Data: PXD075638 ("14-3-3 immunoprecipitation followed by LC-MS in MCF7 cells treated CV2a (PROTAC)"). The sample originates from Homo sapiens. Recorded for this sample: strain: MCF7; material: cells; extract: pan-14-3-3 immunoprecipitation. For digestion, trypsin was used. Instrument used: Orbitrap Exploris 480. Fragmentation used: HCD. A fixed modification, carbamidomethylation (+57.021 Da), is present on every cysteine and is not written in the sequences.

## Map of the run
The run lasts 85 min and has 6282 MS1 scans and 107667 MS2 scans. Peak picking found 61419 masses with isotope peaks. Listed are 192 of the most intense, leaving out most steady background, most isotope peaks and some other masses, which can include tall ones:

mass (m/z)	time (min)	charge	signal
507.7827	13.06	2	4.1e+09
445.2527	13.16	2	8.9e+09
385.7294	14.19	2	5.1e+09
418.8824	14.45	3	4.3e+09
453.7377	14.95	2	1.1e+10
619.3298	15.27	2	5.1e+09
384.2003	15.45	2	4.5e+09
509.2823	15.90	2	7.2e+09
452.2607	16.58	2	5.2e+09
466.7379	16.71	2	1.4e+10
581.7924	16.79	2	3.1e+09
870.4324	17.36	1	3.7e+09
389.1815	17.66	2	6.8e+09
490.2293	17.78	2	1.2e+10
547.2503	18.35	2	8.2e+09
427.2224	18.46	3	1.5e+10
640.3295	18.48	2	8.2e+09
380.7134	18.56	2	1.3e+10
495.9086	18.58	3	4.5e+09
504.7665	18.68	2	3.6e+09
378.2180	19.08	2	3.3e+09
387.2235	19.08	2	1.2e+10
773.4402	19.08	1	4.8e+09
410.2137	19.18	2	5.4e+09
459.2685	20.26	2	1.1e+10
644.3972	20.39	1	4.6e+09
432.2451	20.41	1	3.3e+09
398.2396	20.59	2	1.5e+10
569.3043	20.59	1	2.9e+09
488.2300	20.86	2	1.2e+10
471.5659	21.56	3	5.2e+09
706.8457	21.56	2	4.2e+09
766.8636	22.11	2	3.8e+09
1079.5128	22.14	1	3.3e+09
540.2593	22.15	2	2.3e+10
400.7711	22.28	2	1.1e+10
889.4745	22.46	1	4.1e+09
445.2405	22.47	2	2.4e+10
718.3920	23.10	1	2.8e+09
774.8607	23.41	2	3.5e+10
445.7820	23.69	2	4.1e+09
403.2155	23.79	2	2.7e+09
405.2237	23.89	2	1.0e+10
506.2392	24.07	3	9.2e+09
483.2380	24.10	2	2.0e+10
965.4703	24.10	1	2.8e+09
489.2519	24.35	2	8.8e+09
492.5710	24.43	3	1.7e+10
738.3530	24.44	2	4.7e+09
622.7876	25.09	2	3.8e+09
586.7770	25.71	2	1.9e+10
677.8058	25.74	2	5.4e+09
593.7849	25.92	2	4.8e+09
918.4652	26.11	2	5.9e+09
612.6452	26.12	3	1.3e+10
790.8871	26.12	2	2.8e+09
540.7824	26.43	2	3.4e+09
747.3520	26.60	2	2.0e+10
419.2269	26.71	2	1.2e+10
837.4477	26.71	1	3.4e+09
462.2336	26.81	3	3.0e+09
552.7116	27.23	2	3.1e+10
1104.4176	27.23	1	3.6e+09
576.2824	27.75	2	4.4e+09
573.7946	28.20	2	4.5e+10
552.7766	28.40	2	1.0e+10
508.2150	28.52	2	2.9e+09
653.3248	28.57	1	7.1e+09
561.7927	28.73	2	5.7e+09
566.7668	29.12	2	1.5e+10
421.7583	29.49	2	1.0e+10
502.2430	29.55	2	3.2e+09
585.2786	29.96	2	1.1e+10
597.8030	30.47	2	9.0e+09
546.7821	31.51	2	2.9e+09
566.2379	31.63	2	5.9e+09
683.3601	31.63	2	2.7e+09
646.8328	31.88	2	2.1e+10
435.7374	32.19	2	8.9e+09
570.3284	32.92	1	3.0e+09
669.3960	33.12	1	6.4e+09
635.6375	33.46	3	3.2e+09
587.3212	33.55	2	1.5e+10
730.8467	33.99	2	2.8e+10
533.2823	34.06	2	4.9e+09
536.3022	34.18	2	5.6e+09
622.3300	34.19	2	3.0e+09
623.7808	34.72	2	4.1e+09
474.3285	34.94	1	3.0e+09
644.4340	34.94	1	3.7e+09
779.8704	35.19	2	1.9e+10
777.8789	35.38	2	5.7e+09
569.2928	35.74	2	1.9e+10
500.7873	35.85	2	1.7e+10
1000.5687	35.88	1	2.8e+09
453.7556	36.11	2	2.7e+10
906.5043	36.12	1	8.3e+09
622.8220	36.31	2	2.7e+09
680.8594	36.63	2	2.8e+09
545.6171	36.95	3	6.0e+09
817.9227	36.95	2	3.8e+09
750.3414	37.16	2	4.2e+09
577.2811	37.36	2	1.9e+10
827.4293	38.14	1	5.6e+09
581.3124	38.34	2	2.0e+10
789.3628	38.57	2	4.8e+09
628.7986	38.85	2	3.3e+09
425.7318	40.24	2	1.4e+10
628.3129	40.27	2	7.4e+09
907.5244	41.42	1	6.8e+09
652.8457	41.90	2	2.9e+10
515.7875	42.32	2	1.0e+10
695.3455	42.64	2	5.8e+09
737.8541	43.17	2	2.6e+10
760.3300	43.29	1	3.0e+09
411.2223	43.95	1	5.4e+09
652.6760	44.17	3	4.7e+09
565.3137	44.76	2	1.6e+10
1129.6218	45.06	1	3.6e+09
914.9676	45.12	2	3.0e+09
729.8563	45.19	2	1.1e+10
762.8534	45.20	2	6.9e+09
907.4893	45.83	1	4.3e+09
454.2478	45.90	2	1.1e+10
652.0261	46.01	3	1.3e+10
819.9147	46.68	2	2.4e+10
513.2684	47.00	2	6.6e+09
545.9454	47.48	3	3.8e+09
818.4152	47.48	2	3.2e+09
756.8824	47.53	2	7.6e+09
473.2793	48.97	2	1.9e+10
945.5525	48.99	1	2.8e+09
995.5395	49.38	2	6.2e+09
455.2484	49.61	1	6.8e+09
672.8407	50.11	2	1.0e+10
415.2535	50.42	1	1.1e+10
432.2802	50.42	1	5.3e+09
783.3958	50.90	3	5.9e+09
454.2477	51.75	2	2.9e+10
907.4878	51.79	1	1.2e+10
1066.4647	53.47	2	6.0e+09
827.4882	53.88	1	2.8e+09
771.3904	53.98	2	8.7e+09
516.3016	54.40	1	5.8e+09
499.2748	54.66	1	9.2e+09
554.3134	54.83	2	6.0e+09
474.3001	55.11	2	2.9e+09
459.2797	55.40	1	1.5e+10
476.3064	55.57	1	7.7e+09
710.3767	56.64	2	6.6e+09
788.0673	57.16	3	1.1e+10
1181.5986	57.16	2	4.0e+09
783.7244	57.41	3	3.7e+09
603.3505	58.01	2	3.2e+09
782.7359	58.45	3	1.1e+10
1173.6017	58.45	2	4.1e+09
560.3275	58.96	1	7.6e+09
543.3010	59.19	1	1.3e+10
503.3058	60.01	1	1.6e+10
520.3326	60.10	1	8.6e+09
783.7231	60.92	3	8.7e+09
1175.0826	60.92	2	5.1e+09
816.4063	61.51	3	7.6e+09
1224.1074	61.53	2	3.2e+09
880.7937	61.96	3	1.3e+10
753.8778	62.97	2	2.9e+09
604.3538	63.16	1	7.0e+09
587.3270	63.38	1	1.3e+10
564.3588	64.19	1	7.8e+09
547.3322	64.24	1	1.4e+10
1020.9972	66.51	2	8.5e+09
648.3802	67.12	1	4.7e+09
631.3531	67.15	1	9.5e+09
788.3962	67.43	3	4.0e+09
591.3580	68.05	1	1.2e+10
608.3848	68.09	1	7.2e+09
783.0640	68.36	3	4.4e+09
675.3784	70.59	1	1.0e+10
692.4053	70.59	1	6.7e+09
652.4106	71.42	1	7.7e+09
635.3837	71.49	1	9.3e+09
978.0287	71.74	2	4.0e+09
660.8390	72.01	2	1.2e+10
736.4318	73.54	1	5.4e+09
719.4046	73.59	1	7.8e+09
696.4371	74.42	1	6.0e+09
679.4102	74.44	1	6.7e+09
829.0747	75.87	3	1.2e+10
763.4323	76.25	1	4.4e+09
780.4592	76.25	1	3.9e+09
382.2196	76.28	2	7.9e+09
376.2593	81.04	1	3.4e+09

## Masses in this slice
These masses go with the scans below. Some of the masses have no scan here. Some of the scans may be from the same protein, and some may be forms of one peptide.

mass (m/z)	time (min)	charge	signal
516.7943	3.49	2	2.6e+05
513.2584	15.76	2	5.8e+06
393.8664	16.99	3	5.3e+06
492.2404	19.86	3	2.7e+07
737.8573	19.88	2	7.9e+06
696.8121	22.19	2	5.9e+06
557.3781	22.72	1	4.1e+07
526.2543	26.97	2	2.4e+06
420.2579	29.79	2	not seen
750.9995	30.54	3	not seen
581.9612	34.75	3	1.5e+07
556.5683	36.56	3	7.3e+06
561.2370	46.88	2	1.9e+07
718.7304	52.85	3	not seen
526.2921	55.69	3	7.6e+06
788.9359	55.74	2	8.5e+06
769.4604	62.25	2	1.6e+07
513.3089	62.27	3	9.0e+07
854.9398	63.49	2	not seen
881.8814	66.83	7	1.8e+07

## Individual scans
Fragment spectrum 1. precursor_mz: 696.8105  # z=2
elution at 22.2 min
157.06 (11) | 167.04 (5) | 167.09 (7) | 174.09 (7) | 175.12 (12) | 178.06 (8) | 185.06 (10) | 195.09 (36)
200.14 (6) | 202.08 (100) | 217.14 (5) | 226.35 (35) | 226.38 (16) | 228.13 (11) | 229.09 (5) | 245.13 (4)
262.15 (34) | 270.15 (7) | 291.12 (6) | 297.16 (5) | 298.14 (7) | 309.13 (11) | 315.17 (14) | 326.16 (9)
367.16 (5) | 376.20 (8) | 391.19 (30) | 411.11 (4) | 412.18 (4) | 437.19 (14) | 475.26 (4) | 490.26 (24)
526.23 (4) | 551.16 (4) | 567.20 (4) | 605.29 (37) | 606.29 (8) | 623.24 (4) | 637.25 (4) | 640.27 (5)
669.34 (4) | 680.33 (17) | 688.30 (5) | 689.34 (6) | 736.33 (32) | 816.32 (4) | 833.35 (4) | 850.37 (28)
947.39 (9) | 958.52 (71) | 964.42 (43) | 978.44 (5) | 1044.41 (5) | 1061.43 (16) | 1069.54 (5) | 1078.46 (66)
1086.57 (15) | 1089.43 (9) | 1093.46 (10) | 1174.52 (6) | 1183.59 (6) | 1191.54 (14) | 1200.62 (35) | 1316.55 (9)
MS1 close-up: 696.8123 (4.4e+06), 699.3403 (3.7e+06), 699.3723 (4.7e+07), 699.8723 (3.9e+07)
Interpretation: SNLNNNMDVESR, probability 99%
From: Protein transport protein Sec16A (SEC16A, O15027)
Peaks accounted for:
m/z 174.09: a2
m/z 175.12: y1
m/z 185.06: b2-NH3
m/z 200.14: internal NL-CO
m/z 202.08: b2
m/z 228.13: internal NL
m/z 229.09: internal NN
m/z 262.15: y2
m/z 297.16: b3-H2O
m/z 298.14: b3-NH3
m/z 315.17: b3
m/z 391.19: y3
m/z 412.18: b4-NH3
m/z 490.26: y4
m/z 526.23: b5-NH3
m/z 605.29: y5
m/z 640.27: b6-NH3
m/z 688.30: precursor-NH3++
m/z 736.33: y6
m/z 833.35: y7-NH3
m/z 850.37: y7
m/z 947.39: y8-NH3
m/z 964.42: y8
m/z 1061.43: y9-NH3
m/z 1078.46: y9
m/z 1174.52: y10-NH3
m/z 1191.54: y10

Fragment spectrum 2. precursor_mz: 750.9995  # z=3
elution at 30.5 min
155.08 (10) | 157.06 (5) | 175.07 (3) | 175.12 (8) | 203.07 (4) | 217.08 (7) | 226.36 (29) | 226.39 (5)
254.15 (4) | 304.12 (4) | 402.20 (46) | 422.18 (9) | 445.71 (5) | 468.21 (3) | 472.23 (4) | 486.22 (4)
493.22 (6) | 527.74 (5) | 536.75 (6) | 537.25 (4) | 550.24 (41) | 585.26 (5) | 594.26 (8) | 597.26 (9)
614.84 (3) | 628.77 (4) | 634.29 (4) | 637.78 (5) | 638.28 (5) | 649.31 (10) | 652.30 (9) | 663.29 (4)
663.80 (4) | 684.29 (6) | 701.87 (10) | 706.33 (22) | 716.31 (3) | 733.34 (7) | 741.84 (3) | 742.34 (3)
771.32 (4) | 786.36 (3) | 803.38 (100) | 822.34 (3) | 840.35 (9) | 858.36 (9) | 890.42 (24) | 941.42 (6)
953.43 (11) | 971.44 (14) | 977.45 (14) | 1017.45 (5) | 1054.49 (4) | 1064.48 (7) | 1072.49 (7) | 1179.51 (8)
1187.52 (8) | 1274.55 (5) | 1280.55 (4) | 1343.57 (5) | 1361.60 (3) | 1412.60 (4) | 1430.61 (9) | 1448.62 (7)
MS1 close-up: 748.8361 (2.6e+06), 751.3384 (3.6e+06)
Interpretation: SDSHGLSSSLTDSSSPGVGASCR, probability 99%
From: SLIT-ROBO Rho GTPase-activating protein 2 (SRGAP2, O75044)
Peaks accounted for:
m/z 155.08: internal PG
m/z 175.07: a2
m/z 175.12: y1
m/z 203.07: b2
m/z 217.08: internal TD
m/z 254.15: internal PGV
m/z 304.12: internal TDS
m/z 402.20: y8++
m/z 422.18: y3
m/z 445.71: y9++
m/z 486.22: b10++
m/z 493.22: y4
m/z 527.74: b11-H2O++
m/z 536.75: b11++
m/z 550.24: y5
m/z 585.26: b12-H2O++
m/z 594.26: b12++
m/z 597.26: b6
m/z 628.77: b13-H2O++
m/z 637.78: b13++
m/z 649.31: y6
m/z 684.29: b7
m/z 706.33: y7
m/z 771.32: b8
m/z 786.36: y8-NH3
m/z 803.38: y8
m/z 840.35: b9-H2O
m/z 858.36: b9
m/z 890.42: y9
m/z 953.43: b10-H2O
m/z 971.44: b10
m/z 977.45: y10
m/z 1054.49: b11-H2O
m/z 1064.48: y11
m/z 1072.49: b11
m/z 1179.51: y12
m/z 1187.52: b12
m/z 1274.55: b13
m/z 1280.55: y13
m/z 1343.57: b14-H2O
m/z 1361.60: b14
m/z 1430.61: b15-H2O
m/z 1448.62: b15

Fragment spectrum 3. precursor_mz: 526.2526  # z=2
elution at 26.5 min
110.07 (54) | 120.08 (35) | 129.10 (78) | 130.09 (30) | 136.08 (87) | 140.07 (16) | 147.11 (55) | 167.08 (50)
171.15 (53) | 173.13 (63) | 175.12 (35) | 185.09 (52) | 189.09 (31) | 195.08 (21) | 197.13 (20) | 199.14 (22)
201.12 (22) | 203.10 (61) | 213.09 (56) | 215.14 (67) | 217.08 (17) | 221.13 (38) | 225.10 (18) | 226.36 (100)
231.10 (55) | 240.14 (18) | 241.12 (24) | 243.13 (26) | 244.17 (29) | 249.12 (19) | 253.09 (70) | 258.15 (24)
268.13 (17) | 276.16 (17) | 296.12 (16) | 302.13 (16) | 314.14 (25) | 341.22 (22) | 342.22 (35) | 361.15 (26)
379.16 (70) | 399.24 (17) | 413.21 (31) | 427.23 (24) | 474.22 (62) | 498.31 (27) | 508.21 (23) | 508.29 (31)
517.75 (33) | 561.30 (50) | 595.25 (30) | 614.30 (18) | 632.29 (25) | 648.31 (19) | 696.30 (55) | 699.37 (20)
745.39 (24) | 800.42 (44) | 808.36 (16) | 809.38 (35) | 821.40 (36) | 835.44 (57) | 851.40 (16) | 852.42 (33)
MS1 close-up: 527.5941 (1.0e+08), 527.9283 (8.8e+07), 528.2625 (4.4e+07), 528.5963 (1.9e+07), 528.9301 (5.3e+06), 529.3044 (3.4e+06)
Interpretation: TEAYLPDDK, probability 98%
From: Protein transport protein Sec16A (SEC16A, O15027)
Peaks accounted for:
m/z 129.10: y1-H2O
m/z 130.09: y1-NH3
m/z 136.08: imm(Y)
m/z 147.11: y1
m/z 203.10: a2
m/z 213.09: b2-H2O
m/z 231.10: b2
m/z 302.13: b3
m/z 474.22: y4
m/z 821.40: y7

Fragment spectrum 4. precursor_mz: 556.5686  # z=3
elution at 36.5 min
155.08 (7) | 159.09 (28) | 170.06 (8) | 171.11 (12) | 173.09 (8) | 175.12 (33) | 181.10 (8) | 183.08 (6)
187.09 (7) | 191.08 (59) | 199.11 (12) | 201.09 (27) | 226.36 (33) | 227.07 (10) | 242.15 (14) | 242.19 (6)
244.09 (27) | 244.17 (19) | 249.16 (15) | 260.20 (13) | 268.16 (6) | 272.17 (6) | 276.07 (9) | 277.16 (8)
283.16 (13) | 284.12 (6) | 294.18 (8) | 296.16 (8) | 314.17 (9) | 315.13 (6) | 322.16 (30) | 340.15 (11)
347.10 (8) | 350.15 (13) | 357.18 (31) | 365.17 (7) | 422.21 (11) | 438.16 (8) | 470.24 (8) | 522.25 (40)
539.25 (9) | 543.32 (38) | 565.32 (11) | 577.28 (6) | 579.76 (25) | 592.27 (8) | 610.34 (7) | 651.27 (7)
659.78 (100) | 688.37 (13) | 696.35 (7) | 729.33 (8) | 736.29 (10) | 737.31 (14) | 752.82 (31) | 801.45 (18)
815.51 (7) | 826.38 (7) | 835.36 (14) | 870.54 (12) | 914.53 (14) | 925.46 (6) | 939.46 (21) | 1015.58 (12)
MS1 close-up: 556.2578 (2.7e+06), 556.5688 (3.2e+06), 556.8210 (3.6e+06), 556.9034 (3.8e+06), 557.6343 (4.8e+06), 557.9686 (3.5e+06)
Interpretation: YWCDAEYDAYRR, probability 99%
From: Protein transport protein Sec16A (SEC16A, O15027)
Peaks accounted for:
m/z 159.09: imm(W)
m/z 175.12: y1
m/z 283.16: y4++
m/z 322.16: a2
m/z 347.10: internal CDA
m/z 350.15: b2
m/z 422.21: y6++
m/z 522.25: y8++
m/z 565.32: y4
m/z 579.76: y9++
m/z 651.27: y10-NH3++
m/z 659.78: y10++
m/z 752.82: y11++
m/z 826.38: y6-NH3

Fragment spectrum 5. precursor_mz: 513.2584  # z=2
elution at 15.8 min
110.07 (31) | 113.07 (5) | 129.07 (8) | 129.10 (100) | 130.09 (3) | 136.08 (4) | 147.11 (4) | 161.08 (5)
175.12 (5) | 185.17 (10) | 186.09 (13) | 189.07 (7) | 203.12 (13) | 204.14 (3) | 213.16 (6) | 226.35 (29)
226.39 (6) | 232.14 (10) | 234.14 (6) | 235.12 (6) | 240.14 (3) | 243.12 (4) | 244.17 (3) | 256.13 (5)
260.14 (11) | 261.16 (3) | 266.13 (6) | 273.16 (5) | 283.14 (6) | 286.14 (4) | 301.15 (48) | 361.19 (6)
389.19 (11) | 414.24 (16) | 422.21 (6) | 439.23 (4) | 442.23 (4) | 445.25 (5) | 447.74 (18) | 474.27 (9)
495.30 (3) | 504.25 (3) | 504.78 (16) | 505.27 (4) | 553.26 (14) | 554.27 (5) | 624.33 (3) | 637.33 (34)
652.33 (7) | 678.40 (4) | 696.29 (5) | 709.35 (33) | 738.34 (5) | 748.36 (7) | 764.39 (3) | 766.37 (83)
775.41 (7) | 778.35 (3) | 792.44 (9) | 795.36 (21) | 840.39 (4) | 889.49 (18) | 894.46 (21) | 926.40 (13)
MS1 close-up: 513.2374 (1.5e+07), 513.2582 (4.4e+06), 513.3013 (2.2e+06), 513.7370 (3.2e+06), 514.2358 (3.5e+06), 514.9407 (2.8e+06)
Interpretation: MKEYLEGR, probability 99%
From: SLIT-ROBO Rho GTPase-activating protein 2 (SRGAP2, O75044)
Peaks accounted for:
m/z 136.08: imm(Y)
m/z 175.12: y1
m/z 232.14: y2
m/z 243.12: b2-NH3
m/z 260.14: b2
m/z 361.19: y3
m/z 389.19: b3
m/z 439.23: y7-NH3++
m/z 447.74: y7++
m/z 474.27: y4
m/z 637.33: y5
m/z 748.36: y6-H2O
m/z 766.37: y6

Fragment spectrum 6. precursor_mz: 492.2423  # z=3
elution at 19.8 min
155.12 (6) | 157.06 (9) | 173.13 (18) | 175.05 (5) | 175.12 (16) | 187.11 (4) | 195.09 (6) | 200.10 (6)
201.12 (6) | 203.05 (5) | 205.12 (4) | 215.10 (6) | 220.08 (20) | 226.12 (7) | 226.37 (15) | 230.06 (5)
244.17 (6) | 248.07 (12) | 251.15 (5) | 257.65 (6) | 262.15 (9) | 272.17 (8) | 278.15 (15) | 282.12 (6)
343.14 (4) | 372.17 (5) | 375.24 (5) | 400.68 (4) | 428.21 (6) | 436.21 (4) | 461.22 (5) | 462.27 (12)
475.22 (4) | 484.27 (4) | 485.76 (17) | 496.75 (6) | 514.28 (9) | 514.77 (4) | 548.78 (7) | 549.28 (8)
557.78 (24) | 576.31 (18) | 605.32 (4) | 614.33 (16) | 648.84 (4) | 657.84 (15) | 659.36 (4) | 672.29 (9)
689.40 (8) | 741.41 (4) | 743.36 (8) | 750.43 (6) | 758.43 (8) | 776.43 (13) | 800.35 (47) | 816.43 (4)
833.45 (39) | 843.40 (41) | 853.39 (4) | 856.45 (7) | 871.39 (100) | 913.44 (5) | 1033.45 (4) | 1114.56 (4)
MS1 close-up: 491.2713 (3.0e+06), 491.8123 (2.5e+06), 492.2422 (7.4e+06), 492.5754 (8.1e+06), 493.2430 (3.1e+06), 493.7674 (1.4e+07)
Interpretation: CSISGHGSLNSISR, probability 99%
From: SLIT-ROBO Rho GTPase-activating protein 2 (SRGAP2, O75044)
Peaks accounted for:
m/z 175.12: y1
m/z 220.08: a2
m/z 230.06: b2-H2O
m/z 248.07: b2
m/z 262.15: y2
m/z 282.12: internal SGH
m/z 343.14: b3-H2O
m/z 375.24: y3
m/z 462.27: y4
m/z 485.76: y9++
m/z 548.78: y11-H2O++
m/z 549.28: y11-NH3++
m/z 557.78: y11++
m/z 576.31: y5
m/z 605.32: y12-H2O++
m/z 614.33: y12++
m/z 648.84: y13-H2O++
m/z 657.84: y13++
m/z 689.40: y6
m/z 776.43: y7
m/z 816.43: y8-NH3
m/z 833.45: y8
m/z 1114.56: y11

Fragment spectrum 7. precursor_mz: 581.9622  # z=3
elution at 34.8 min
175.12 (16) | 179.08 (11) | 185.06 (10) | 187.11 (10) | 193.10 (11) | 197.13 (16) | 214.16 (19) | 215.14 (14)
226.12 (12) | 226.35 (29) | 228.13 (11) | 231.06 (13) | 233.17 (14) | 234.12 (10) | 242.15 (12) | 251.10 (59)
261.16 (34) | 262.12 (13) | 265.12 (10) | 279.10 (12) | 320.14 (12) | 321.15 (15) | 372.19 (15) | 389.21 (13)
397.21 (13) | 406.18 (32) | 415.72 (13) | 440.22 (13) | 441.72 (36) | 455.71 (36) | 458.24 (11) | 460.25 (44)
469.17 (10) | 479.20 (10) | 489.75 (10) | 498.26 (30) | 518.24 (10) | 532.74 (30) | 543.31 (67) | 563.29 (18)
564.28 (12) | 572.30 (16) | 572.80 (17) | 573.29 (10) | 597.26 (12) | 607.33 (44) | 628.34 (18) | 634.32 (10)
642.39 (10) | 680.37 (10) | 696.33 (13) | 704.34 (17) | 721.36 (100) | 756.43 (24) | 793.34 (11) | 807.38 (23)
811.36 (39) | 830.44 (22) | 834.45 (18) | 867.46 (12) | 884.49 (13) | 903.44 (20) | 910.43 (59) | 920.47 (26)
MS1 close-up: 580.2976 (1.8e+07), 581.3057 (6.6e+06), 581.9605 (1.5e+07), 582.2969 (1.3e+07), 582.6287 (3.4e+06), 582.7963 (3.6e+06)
Interpretation: DDTHKVDVINFAQNK, probability 99%
From: Protein transport protein Sec16A (SEC16A, O15027)
Peaks accounted for:
m/z 231.06: b2
m/z 261.16: y2
m/z 372.19: y3-NH3
m/z 389.21: y3
m/z 406.18: b7++
m/z 455.71: b8++
m/z 460.25: y4
m/z 469.17: b4
m/z 597.26: b5
m/z 607.33: y5
m/z 696.33: b6
m/z 704.34: y6-NH3
m/z 721.36: y6
m/z 793.34: b7-H2O
m/z 811.36: b7
m/z 834.45: y7
m/z 910.43: b8

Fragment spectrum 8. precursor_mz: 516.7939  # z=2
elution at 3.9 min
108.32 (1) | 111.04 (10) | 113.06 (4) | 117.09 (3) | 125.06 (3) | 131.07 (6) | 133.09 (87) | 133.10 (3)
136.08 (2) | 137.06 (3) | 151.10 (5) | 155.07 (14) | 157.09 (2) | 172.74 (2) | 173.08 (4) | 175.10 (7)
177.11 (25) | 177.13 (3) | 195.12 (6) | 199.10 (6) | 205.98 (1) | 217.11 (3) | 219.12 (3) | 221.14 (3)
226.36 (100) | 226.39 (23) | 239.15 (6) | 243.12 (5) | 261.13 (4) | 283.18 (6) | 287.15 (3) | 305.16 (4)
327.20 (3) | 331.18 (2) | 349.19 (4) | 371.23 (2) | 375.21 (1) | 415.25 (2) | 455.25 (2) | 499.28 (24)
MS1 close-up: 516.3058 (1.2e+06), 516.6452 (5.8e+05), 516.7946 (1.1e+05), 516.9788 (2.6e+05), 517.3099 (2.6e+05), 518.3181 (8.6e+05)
Interpretation: no confident match

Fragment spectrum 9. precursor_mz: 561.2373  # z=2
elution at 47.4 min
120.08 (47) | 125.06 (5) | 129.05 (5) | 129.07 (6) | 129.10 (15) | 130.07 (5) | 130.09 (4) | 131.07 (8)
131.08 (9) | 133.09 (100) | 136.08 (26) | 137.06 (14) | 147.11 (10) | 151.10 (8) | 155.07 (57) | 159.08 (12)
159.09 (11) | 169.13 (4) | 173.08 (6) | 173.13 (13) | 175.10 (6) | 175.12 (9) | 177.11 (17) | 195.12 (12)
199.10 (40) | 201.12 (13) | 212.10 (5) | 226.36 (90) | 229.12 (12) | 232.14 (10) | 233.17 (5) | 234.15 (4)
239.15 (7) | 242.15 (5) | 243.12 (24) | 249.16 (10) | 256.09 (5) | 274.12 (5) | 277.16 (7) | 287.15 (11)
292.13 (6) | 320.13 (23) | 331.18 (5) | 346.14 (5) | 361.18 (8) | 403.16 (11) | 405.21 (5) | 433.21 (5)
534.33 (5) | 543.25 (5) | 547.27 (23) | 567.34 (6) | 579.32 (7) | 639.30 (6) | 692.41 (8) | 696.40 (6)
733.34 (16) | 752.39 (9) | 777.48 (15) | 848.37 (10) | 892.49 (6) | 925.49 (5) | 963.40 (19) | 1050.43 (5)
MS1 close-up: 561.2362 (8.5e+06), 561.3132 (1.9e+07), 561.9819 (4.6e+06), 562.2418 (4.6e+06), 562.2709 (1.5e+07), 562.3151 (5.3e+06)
Interpretation: ASDDWWEGR, probability 99%
From: SLIT-ROBO Rho GTPase-activating protein 2 (SRGAP2, O75044)
Peaks accounted for:
m/z 131.08: a2
m/z 159.08: b2
m/z 159.09: imm(W)
m/z 175.12: y1
m/z 232.14: y2
m/z 256.09: b3-H2O
m/z 361.18: y3
m/z 547.27: y4
m/z 733.34: y5
m/z 848.37: y6
m/z 963.40: y7
m/z 1050.43: y8

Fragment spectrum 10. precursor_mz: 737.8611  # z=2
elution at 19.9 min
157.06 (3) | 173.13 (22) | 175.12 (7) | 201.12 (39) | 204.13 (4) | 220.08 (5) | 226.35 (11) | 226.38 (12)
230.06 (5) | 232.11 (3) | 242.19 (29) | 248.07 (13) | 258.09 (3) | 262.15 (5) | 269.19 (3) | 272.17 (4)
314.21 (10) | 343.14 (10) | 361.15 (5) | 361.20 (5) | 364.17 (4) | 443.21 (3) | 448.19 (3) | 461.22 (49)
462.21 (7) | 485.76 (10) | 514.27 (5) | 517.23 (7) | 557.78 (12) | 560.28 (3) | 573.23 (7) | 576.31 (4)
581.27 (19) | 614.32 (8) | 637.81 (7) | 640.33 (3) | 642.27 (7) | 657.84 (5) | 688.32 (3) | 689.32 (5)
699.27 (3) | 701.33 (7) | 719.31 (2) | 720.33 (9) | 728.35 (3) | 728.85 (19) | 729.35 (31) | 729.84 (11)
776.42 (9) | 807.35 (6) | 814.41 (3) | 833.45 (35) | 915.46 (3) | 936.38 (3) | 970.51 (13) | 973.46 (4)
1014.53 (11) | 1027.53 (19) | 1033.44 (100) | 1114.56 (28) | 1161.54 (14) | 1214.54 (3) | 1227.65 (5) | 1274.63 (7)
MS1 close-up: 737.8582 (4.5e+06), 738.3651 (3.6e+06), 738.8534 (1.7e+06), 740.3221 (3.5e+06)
Same neutral mass as scan 6, at another charge and at about the same time. Recurring here: that scan's y2, y5, y7, y8, y9++, y11, y11++ and y13++.
Interpretation: CSISGHGSLNSISR, probability 99%
From: SLIT-ROBO Rho GTPase-activating protein 2 (SRGAP2, O75044)
Peaks accounted for:
m/z 175.12: y1
m/z 220.08: a2
m/z 230.06: b2-H2O
m/z 248.07: b2
m/z 262.15: y2
m/z 343.14: b3-H2O
m/z 448.19: b4
m/z 485.76: y9++
m/z 514.27: y10++
m/z 557.78: y11++
m/z 576.31: y5
m/z 642.27: b6
m/z 657.84: y13++
m/z 728.85: precursor-H2O++
m/z 729.35: precursor-H2O++ isotope
m/z 776.42: y7
m/z 833.45: y8
m/z 970.51: y9
m/z 1027.53: y10
m/z 1114.56: y11
m/z 1227.65: y12
Probable co-eluting peptide: TVIKPESCVPCGK, charge 2, m/z 737.87; its peaks: b2 201.12, y2 204.13, b3 314.21, y3 364.17, y4 461.22, y5 560.28, y7 807.35, b8 915.46, b9 1014.53, y9 1033.44, y10 1161.54, y11 1274.63

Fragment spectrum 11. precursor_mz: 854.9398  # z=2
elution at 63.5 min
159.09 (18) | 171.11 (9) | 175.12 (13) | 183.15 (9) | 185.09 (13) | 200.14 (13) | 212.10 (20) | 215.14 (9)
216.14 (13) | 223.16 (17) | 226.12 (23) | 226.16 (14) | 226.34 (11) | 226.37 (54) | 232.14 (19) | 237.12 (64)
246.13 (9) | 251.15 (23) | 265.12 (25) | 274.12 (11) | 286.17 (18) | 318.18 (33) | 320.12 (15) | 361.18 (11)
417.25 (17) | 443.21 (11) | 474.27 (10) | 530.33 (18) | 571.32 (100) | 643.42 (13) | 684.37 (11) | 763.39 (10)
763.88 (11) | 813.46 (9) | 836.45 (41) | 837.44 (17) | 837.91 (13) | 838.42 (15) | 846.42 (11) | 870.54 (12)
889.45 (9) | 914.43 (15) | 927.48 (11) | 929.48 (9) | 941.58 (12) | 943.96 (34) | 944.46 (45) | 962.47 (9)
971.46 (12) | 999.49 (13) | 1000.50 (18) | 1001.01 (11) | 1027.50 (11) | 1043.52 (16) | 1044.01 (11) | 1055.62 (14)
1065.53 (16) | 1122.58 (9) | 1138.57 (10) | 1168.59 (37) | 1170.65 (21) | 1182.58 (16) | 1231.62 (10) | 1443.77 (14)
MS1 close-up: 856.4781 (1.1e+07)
Interpretation: none found

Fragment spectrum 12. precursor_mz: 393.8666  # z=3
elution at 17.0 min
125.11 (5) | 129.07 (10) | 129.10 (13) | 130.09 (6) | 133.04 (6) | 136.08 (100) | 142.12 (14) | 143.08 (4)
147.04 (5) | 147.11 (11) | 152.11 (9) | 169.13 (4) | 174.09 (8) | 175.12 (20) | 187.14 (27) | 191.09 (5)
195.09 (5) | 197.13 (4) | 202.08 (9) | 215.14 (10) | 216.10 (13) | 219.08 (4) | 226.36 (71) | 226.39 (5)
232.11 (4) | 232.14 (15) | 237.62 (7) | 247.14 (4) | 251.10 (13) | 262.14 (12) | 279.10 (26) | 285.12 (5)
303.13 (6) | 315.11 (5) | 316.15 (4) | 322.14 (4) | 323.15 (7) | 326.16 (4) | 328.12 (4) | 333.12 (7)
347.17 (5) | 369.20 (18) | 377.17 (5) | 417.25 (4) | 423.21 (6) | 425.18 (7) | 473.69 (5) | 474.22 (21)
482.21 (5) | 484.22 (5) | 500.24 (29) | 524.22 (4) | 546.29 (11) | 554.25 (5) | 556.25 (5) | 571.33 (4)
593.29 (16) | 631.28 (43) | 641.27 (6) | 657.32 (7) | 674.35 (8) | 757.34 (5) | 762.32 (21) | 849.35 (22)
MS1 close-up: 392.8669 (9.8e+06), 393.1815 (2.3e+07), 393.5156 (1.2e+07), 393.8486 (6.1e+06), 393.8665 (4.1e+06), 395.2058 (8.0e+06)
Interpretation: KTEAYLPDDK, probability 95%
From: Protein transport protein Sec16A (SEC16A, O15027)
Peaks accounted for:
m/z 129.10: y1-H2O
m/z 130.09: y1-NH3
m/z 136.08: imm(Y)
m/z 147.11: y1
m/z 237.62: y4++
m/z 262.14: y2
m/z 328.12: internal PDD
m/z 377.17: y3
m/z 474.22: y4
m/z 593.29: b5
Probable co-eluting peptide: GHQFSCVCLHGDR, charge 4, m/z 393.93; its peaks: y1 175.12, b2 195.09, b3 323.15, y3 347.17, y4 484.22, y6 757.34

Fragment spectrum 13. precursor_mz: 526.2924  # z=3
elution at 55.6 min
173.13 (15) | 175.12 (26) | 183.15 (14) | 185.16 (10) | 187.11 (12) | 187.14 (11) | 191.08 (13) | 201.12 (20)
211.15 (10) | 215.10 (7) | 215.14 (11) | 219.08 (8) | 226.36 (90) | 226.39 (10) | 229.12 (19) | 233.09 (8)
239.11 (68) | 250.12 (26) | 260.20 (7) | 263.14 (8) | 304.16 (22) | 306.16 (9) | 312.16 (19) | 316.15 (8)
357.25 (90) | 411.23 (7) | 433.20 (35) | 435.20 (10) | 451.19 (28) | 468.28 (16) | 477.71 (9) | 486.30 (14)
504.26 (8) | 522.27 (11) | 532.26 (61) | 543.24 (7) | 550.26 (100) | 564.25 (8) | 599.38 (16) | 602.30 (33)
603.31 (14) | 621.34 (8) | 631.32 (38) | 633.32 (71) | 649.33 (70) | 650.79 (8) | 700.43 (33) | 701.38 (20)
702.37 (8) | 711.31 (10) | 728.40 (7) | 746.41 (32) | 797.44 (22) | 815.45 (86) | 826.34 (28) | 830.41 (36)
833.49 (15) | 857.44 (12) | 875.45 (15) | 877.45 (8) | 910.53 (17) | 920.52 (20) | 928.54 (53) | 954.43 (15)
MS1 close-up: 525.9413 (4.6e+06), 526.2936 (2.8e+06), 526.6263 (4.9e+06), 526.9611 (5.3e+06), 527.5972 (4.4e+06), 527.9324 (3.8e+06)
Interpretation: HTPDVVLDTLEPLK, probability 99%
From: SLIT-ROBO Rho GTPase-activating protein 2 (SRGAP2, O75044)
Peaks accounted for:
m/z 183.15: internal PL-CO
m/z 187.11: internal DV-CO
m/z 187.14: internal TL-CO
m/z 201.12: internal LD-CO
m/z 211.15: internal PL
m/z 215.10: internal DV
m/z 215.14: internal TL
m/z 229.12: internal LD
m/z 239.11: b2
m/z 260.20: y2
m/z 312.16: internal PDV
m/z 357.25: y3
m/z 411.23: internal PDVV
m/z 451.19: b4
m/z 468.28: y4-H2O
m/z 486.30: y4
m/z 522.27: a5
m/z 550.26: b5
m/z 599.38: y5
m/z 621.34: a6
m/z 631.32: b6-H2O
m/z 649.33: b6
m/z 700.43: y6
m/z 797.44: y7-H2O
m/z 815.45: y7
m/z 877.45: b8
m/z 910.53: y8-H2O
m/z 928.54: y8

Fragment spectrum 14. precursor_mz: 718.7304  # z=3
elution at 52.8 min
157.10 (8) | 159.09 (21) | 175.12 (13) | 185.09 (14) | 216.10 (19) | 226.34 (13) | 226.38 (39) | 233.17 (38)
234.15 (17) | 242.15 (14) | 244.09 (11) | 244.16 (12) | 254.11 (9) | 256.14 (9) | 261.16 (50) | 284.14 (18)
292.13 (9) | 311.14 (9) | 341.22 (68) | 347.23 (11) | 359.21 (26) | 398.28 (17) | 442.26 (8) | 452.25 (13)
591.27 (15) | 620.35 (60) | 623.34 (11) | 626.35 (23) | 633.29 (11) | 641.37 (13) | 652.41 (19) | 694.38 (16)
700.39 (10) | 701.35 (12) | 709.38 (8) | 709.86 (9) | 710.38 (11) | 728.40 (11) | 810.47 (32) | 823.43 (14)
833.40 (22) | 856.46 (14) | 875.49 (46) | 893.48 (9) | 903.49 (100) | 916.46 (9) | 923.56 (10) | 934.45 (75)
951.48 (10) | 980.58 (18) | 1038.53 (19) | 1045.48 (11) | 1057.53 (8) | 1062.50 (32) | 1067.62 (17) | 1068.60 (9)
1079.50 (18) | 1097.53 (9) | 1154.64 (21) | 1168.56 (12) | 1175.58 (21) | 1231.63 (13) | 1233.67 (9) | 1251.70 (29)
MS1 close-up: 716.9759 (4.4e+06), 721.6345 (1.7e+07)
Interpretation: RPPTPAPWPSSGLGTPLTPPK, probability 99%
From: SH3KBP1-binding protein 1 (SHKBP1, Q8TBC3)
Peaks accounted for:
m/z 157.10: internal PS-CO
m/z 159.09: imm(W)
m/z 185.09: internal PS
m/z 244.16: y2
m/z 256.14: internal PW-CO
m/z 284.14: internal PW
m/z 341.22: y3
m/z 359.21: b7++
m/z 442.26: y4
m/z 620.35: b6
m/z 626.35: y13++
m/z 652.41: y6
m/z 700.39: b7-NH3
m/z 710.38: y14-H2O++
m/z 810.47: y8
m/z 875.49: a8
m/z 893.48: y18-H2O++
m/z 903.49: b8
m/z 923.56: y9
m/z 980.58: y10
m/z 1067.62: y11
m/z 1154.64: y12
m/z 1231.63: b12
m/z 1233.67: y13-H2O
m/z 1251.70: y13

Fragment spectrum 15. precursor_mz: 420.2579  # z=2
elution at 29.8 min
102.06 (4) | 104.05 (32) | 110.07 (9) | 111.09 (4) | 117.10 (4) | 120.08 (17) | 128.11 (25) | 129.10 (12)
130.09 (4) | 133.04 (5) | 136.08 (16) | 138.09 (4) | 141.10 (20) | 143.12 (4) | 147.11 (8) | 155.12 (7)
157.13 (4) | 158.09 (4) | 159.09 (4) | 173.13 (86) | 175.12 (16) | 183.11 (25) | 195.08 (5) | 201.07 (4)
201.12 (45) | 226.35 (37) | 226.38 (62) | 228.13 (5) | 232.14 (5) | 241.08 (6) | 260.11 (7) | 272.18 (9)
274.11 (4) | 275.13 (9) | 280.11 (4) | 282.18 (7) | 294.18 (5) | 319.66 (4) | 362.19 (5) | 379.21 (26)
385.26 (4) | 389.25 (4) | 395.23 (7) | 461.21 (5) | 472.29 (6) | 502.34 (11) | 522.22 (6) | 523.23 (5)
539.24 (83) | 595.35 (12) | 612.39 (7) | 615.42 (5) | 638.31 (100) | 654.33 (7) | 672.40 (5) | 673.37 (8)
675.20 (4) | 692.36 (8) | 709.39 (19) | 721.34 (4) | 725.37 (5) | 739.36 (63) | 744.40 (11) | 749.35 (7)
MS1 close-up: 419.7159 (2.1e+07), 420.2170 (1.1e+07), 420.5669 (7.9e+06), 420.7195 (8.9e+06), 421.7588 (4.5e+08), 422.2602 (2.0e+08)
Interpretation: LNNIIPR, probability 90%
From: SLIT-ROBO Rho GTPase-activating protein 2 (SRGAP2, O75044) (or a close relative)
Peaks accounted for:
m/z 158.09: y1-NH3
m/z 175.12: y1
m/z 228.13: b2
m/z 272.18: y2
m/z 385.26: y3
m/z 595.35: y5-NH3
m/z 612.39: y5
m/z 709.39: y6-NH3
Probable co-eluting peptide: VTVCFGR, charge 2, m/z 419.71; its peaks: b2 201.12, y2 232.14, y3 379.21, y4 539.24, y5 638.31, y6 739.36

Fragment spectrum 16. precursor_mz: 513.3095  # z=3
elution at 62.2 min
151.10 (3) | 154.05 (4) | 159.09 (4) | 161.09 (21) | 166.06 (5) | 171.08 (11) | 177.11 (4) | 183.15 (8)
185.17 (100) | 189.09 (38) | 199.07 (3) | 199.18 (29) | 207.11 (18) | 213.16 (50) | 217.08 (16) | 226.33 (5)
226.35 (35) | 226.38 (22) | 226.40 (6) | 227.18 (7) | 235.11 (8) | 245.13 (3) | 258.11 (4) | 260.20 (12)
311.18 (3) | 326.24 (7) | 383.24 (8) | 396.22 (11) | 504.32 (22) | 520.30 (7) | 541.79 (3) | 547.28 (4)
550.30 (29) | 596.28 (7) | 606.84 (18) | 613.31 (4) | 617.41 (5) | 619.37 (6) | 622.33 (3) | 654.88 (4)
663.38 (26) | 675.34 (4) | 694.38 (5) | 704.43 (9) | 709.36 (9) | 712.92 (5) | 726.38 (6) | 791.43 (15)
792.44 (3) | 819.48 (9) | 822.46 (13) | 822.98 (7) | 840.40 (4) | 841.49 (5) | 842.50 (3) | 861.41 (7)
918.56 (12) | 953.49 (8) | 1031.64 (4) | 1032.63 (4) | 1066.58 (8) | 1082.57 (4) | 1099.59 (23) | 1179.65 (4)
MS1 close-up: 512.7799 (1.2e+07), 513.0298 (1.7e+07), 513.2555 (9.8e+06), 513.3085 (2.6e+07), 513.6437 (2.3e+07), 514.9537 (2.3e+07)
Interpretation: LVLIGSNHSLPFLK, probability 99%
From: Protein transport protein Sec16A (SEC16A, O15027)
Peaks accounted for:
m/z 185.17: a2
m/z 199.18: internal LI-CO
m/z 213.16: b2
m/z 227.18: internal LI
m/z 260.20: y2
m/z 326.24: b3
m/z 504.32: y4
m/z 541.79: y10-NH3++
m/z 550.30: y10++
m/z 606.84: y11++
m/z 617.41: y5
m/z 654.88: y12-NH3++
m/z 663.38: y12++
m/z 704.43: y6
m/z 712.92: y13++
m/z 841.49: y7
m/z 1082.57: y10-NH3
m/z 1099.59: y10
Probable co-eluting peptide: STSESFIQHIVSLVHHVK, charge 4, m/z 512.78; its peaks: b2 189.09, y3 383.24, y4 520.30, y5 619.37, y7 819.48, y8 918.56, y9 1031.64

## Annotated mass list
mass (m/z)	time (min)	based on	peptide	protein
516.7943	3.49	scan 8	not assigned	-
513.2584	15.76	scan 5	MKEYLEGR	SRGAP2
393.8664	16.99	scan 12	KTEAYLPDDK	SEC16A
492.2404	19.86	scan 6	CSISGHGSLNSISR	SRGAP2
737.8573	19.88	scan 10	CSISGHGSLNSISR	SRGAP2
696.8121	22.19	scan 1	SNLNNNMDVESR	SEC16A
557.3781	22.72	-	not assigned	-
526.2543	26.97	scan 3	TEAYLPDDK	SEC16A
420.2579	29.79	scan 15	LNNIIPR	SRGAP2 (or a close relative)
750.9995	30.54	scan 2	SDSHGLSSSLTDSSSPGVGASCR	SRGAP2
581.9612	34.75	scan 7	DDTHKVDVINFAQNK	SEC16A
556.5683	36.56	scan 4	YWCDAEYDAYRR	SEC16A
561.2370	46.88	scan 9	ASDDWWEGR	SRGAP2
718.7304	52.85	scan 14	RPPTPAPWPSSGLGTPLTPPK	SHKBP1
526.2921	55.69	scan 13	HTPDVVLDTLEPLK	SRGAP2
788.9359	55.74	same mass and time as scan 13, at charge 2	HTPDVVLDTLEPLK	SRGAP2
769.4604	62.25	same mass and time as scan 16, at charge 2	LVLIGSNHSLPFLK	SEC16A
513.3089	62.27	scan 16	LVLIGSNHSLPFLK	SEC16A
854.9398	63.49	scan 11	not assigned	-
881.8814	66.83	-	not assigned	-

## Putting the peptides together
- Scans 1, 3, 4, 7, 12 and 16: 6 peptides of Protein transport protein Sec16A (SEC16A, O15027). These scans cover residues 1291-1302, 1504-1518, 1710-1721, 1760-1773 and 2118-2127 of its 2357 residues.
- Scans 2, 5, 6, 9, 10, 13 and 15: 6 peptides of SLIT-ROBO Rho GTPase-activating protein 2 (SRGAP2, O75044). These scans cover residues 121-127, 454-461, 761-769, 852-874, 893-906 and 968-981 of its 1071 residues. 1 of the peptides could also come from a close relative.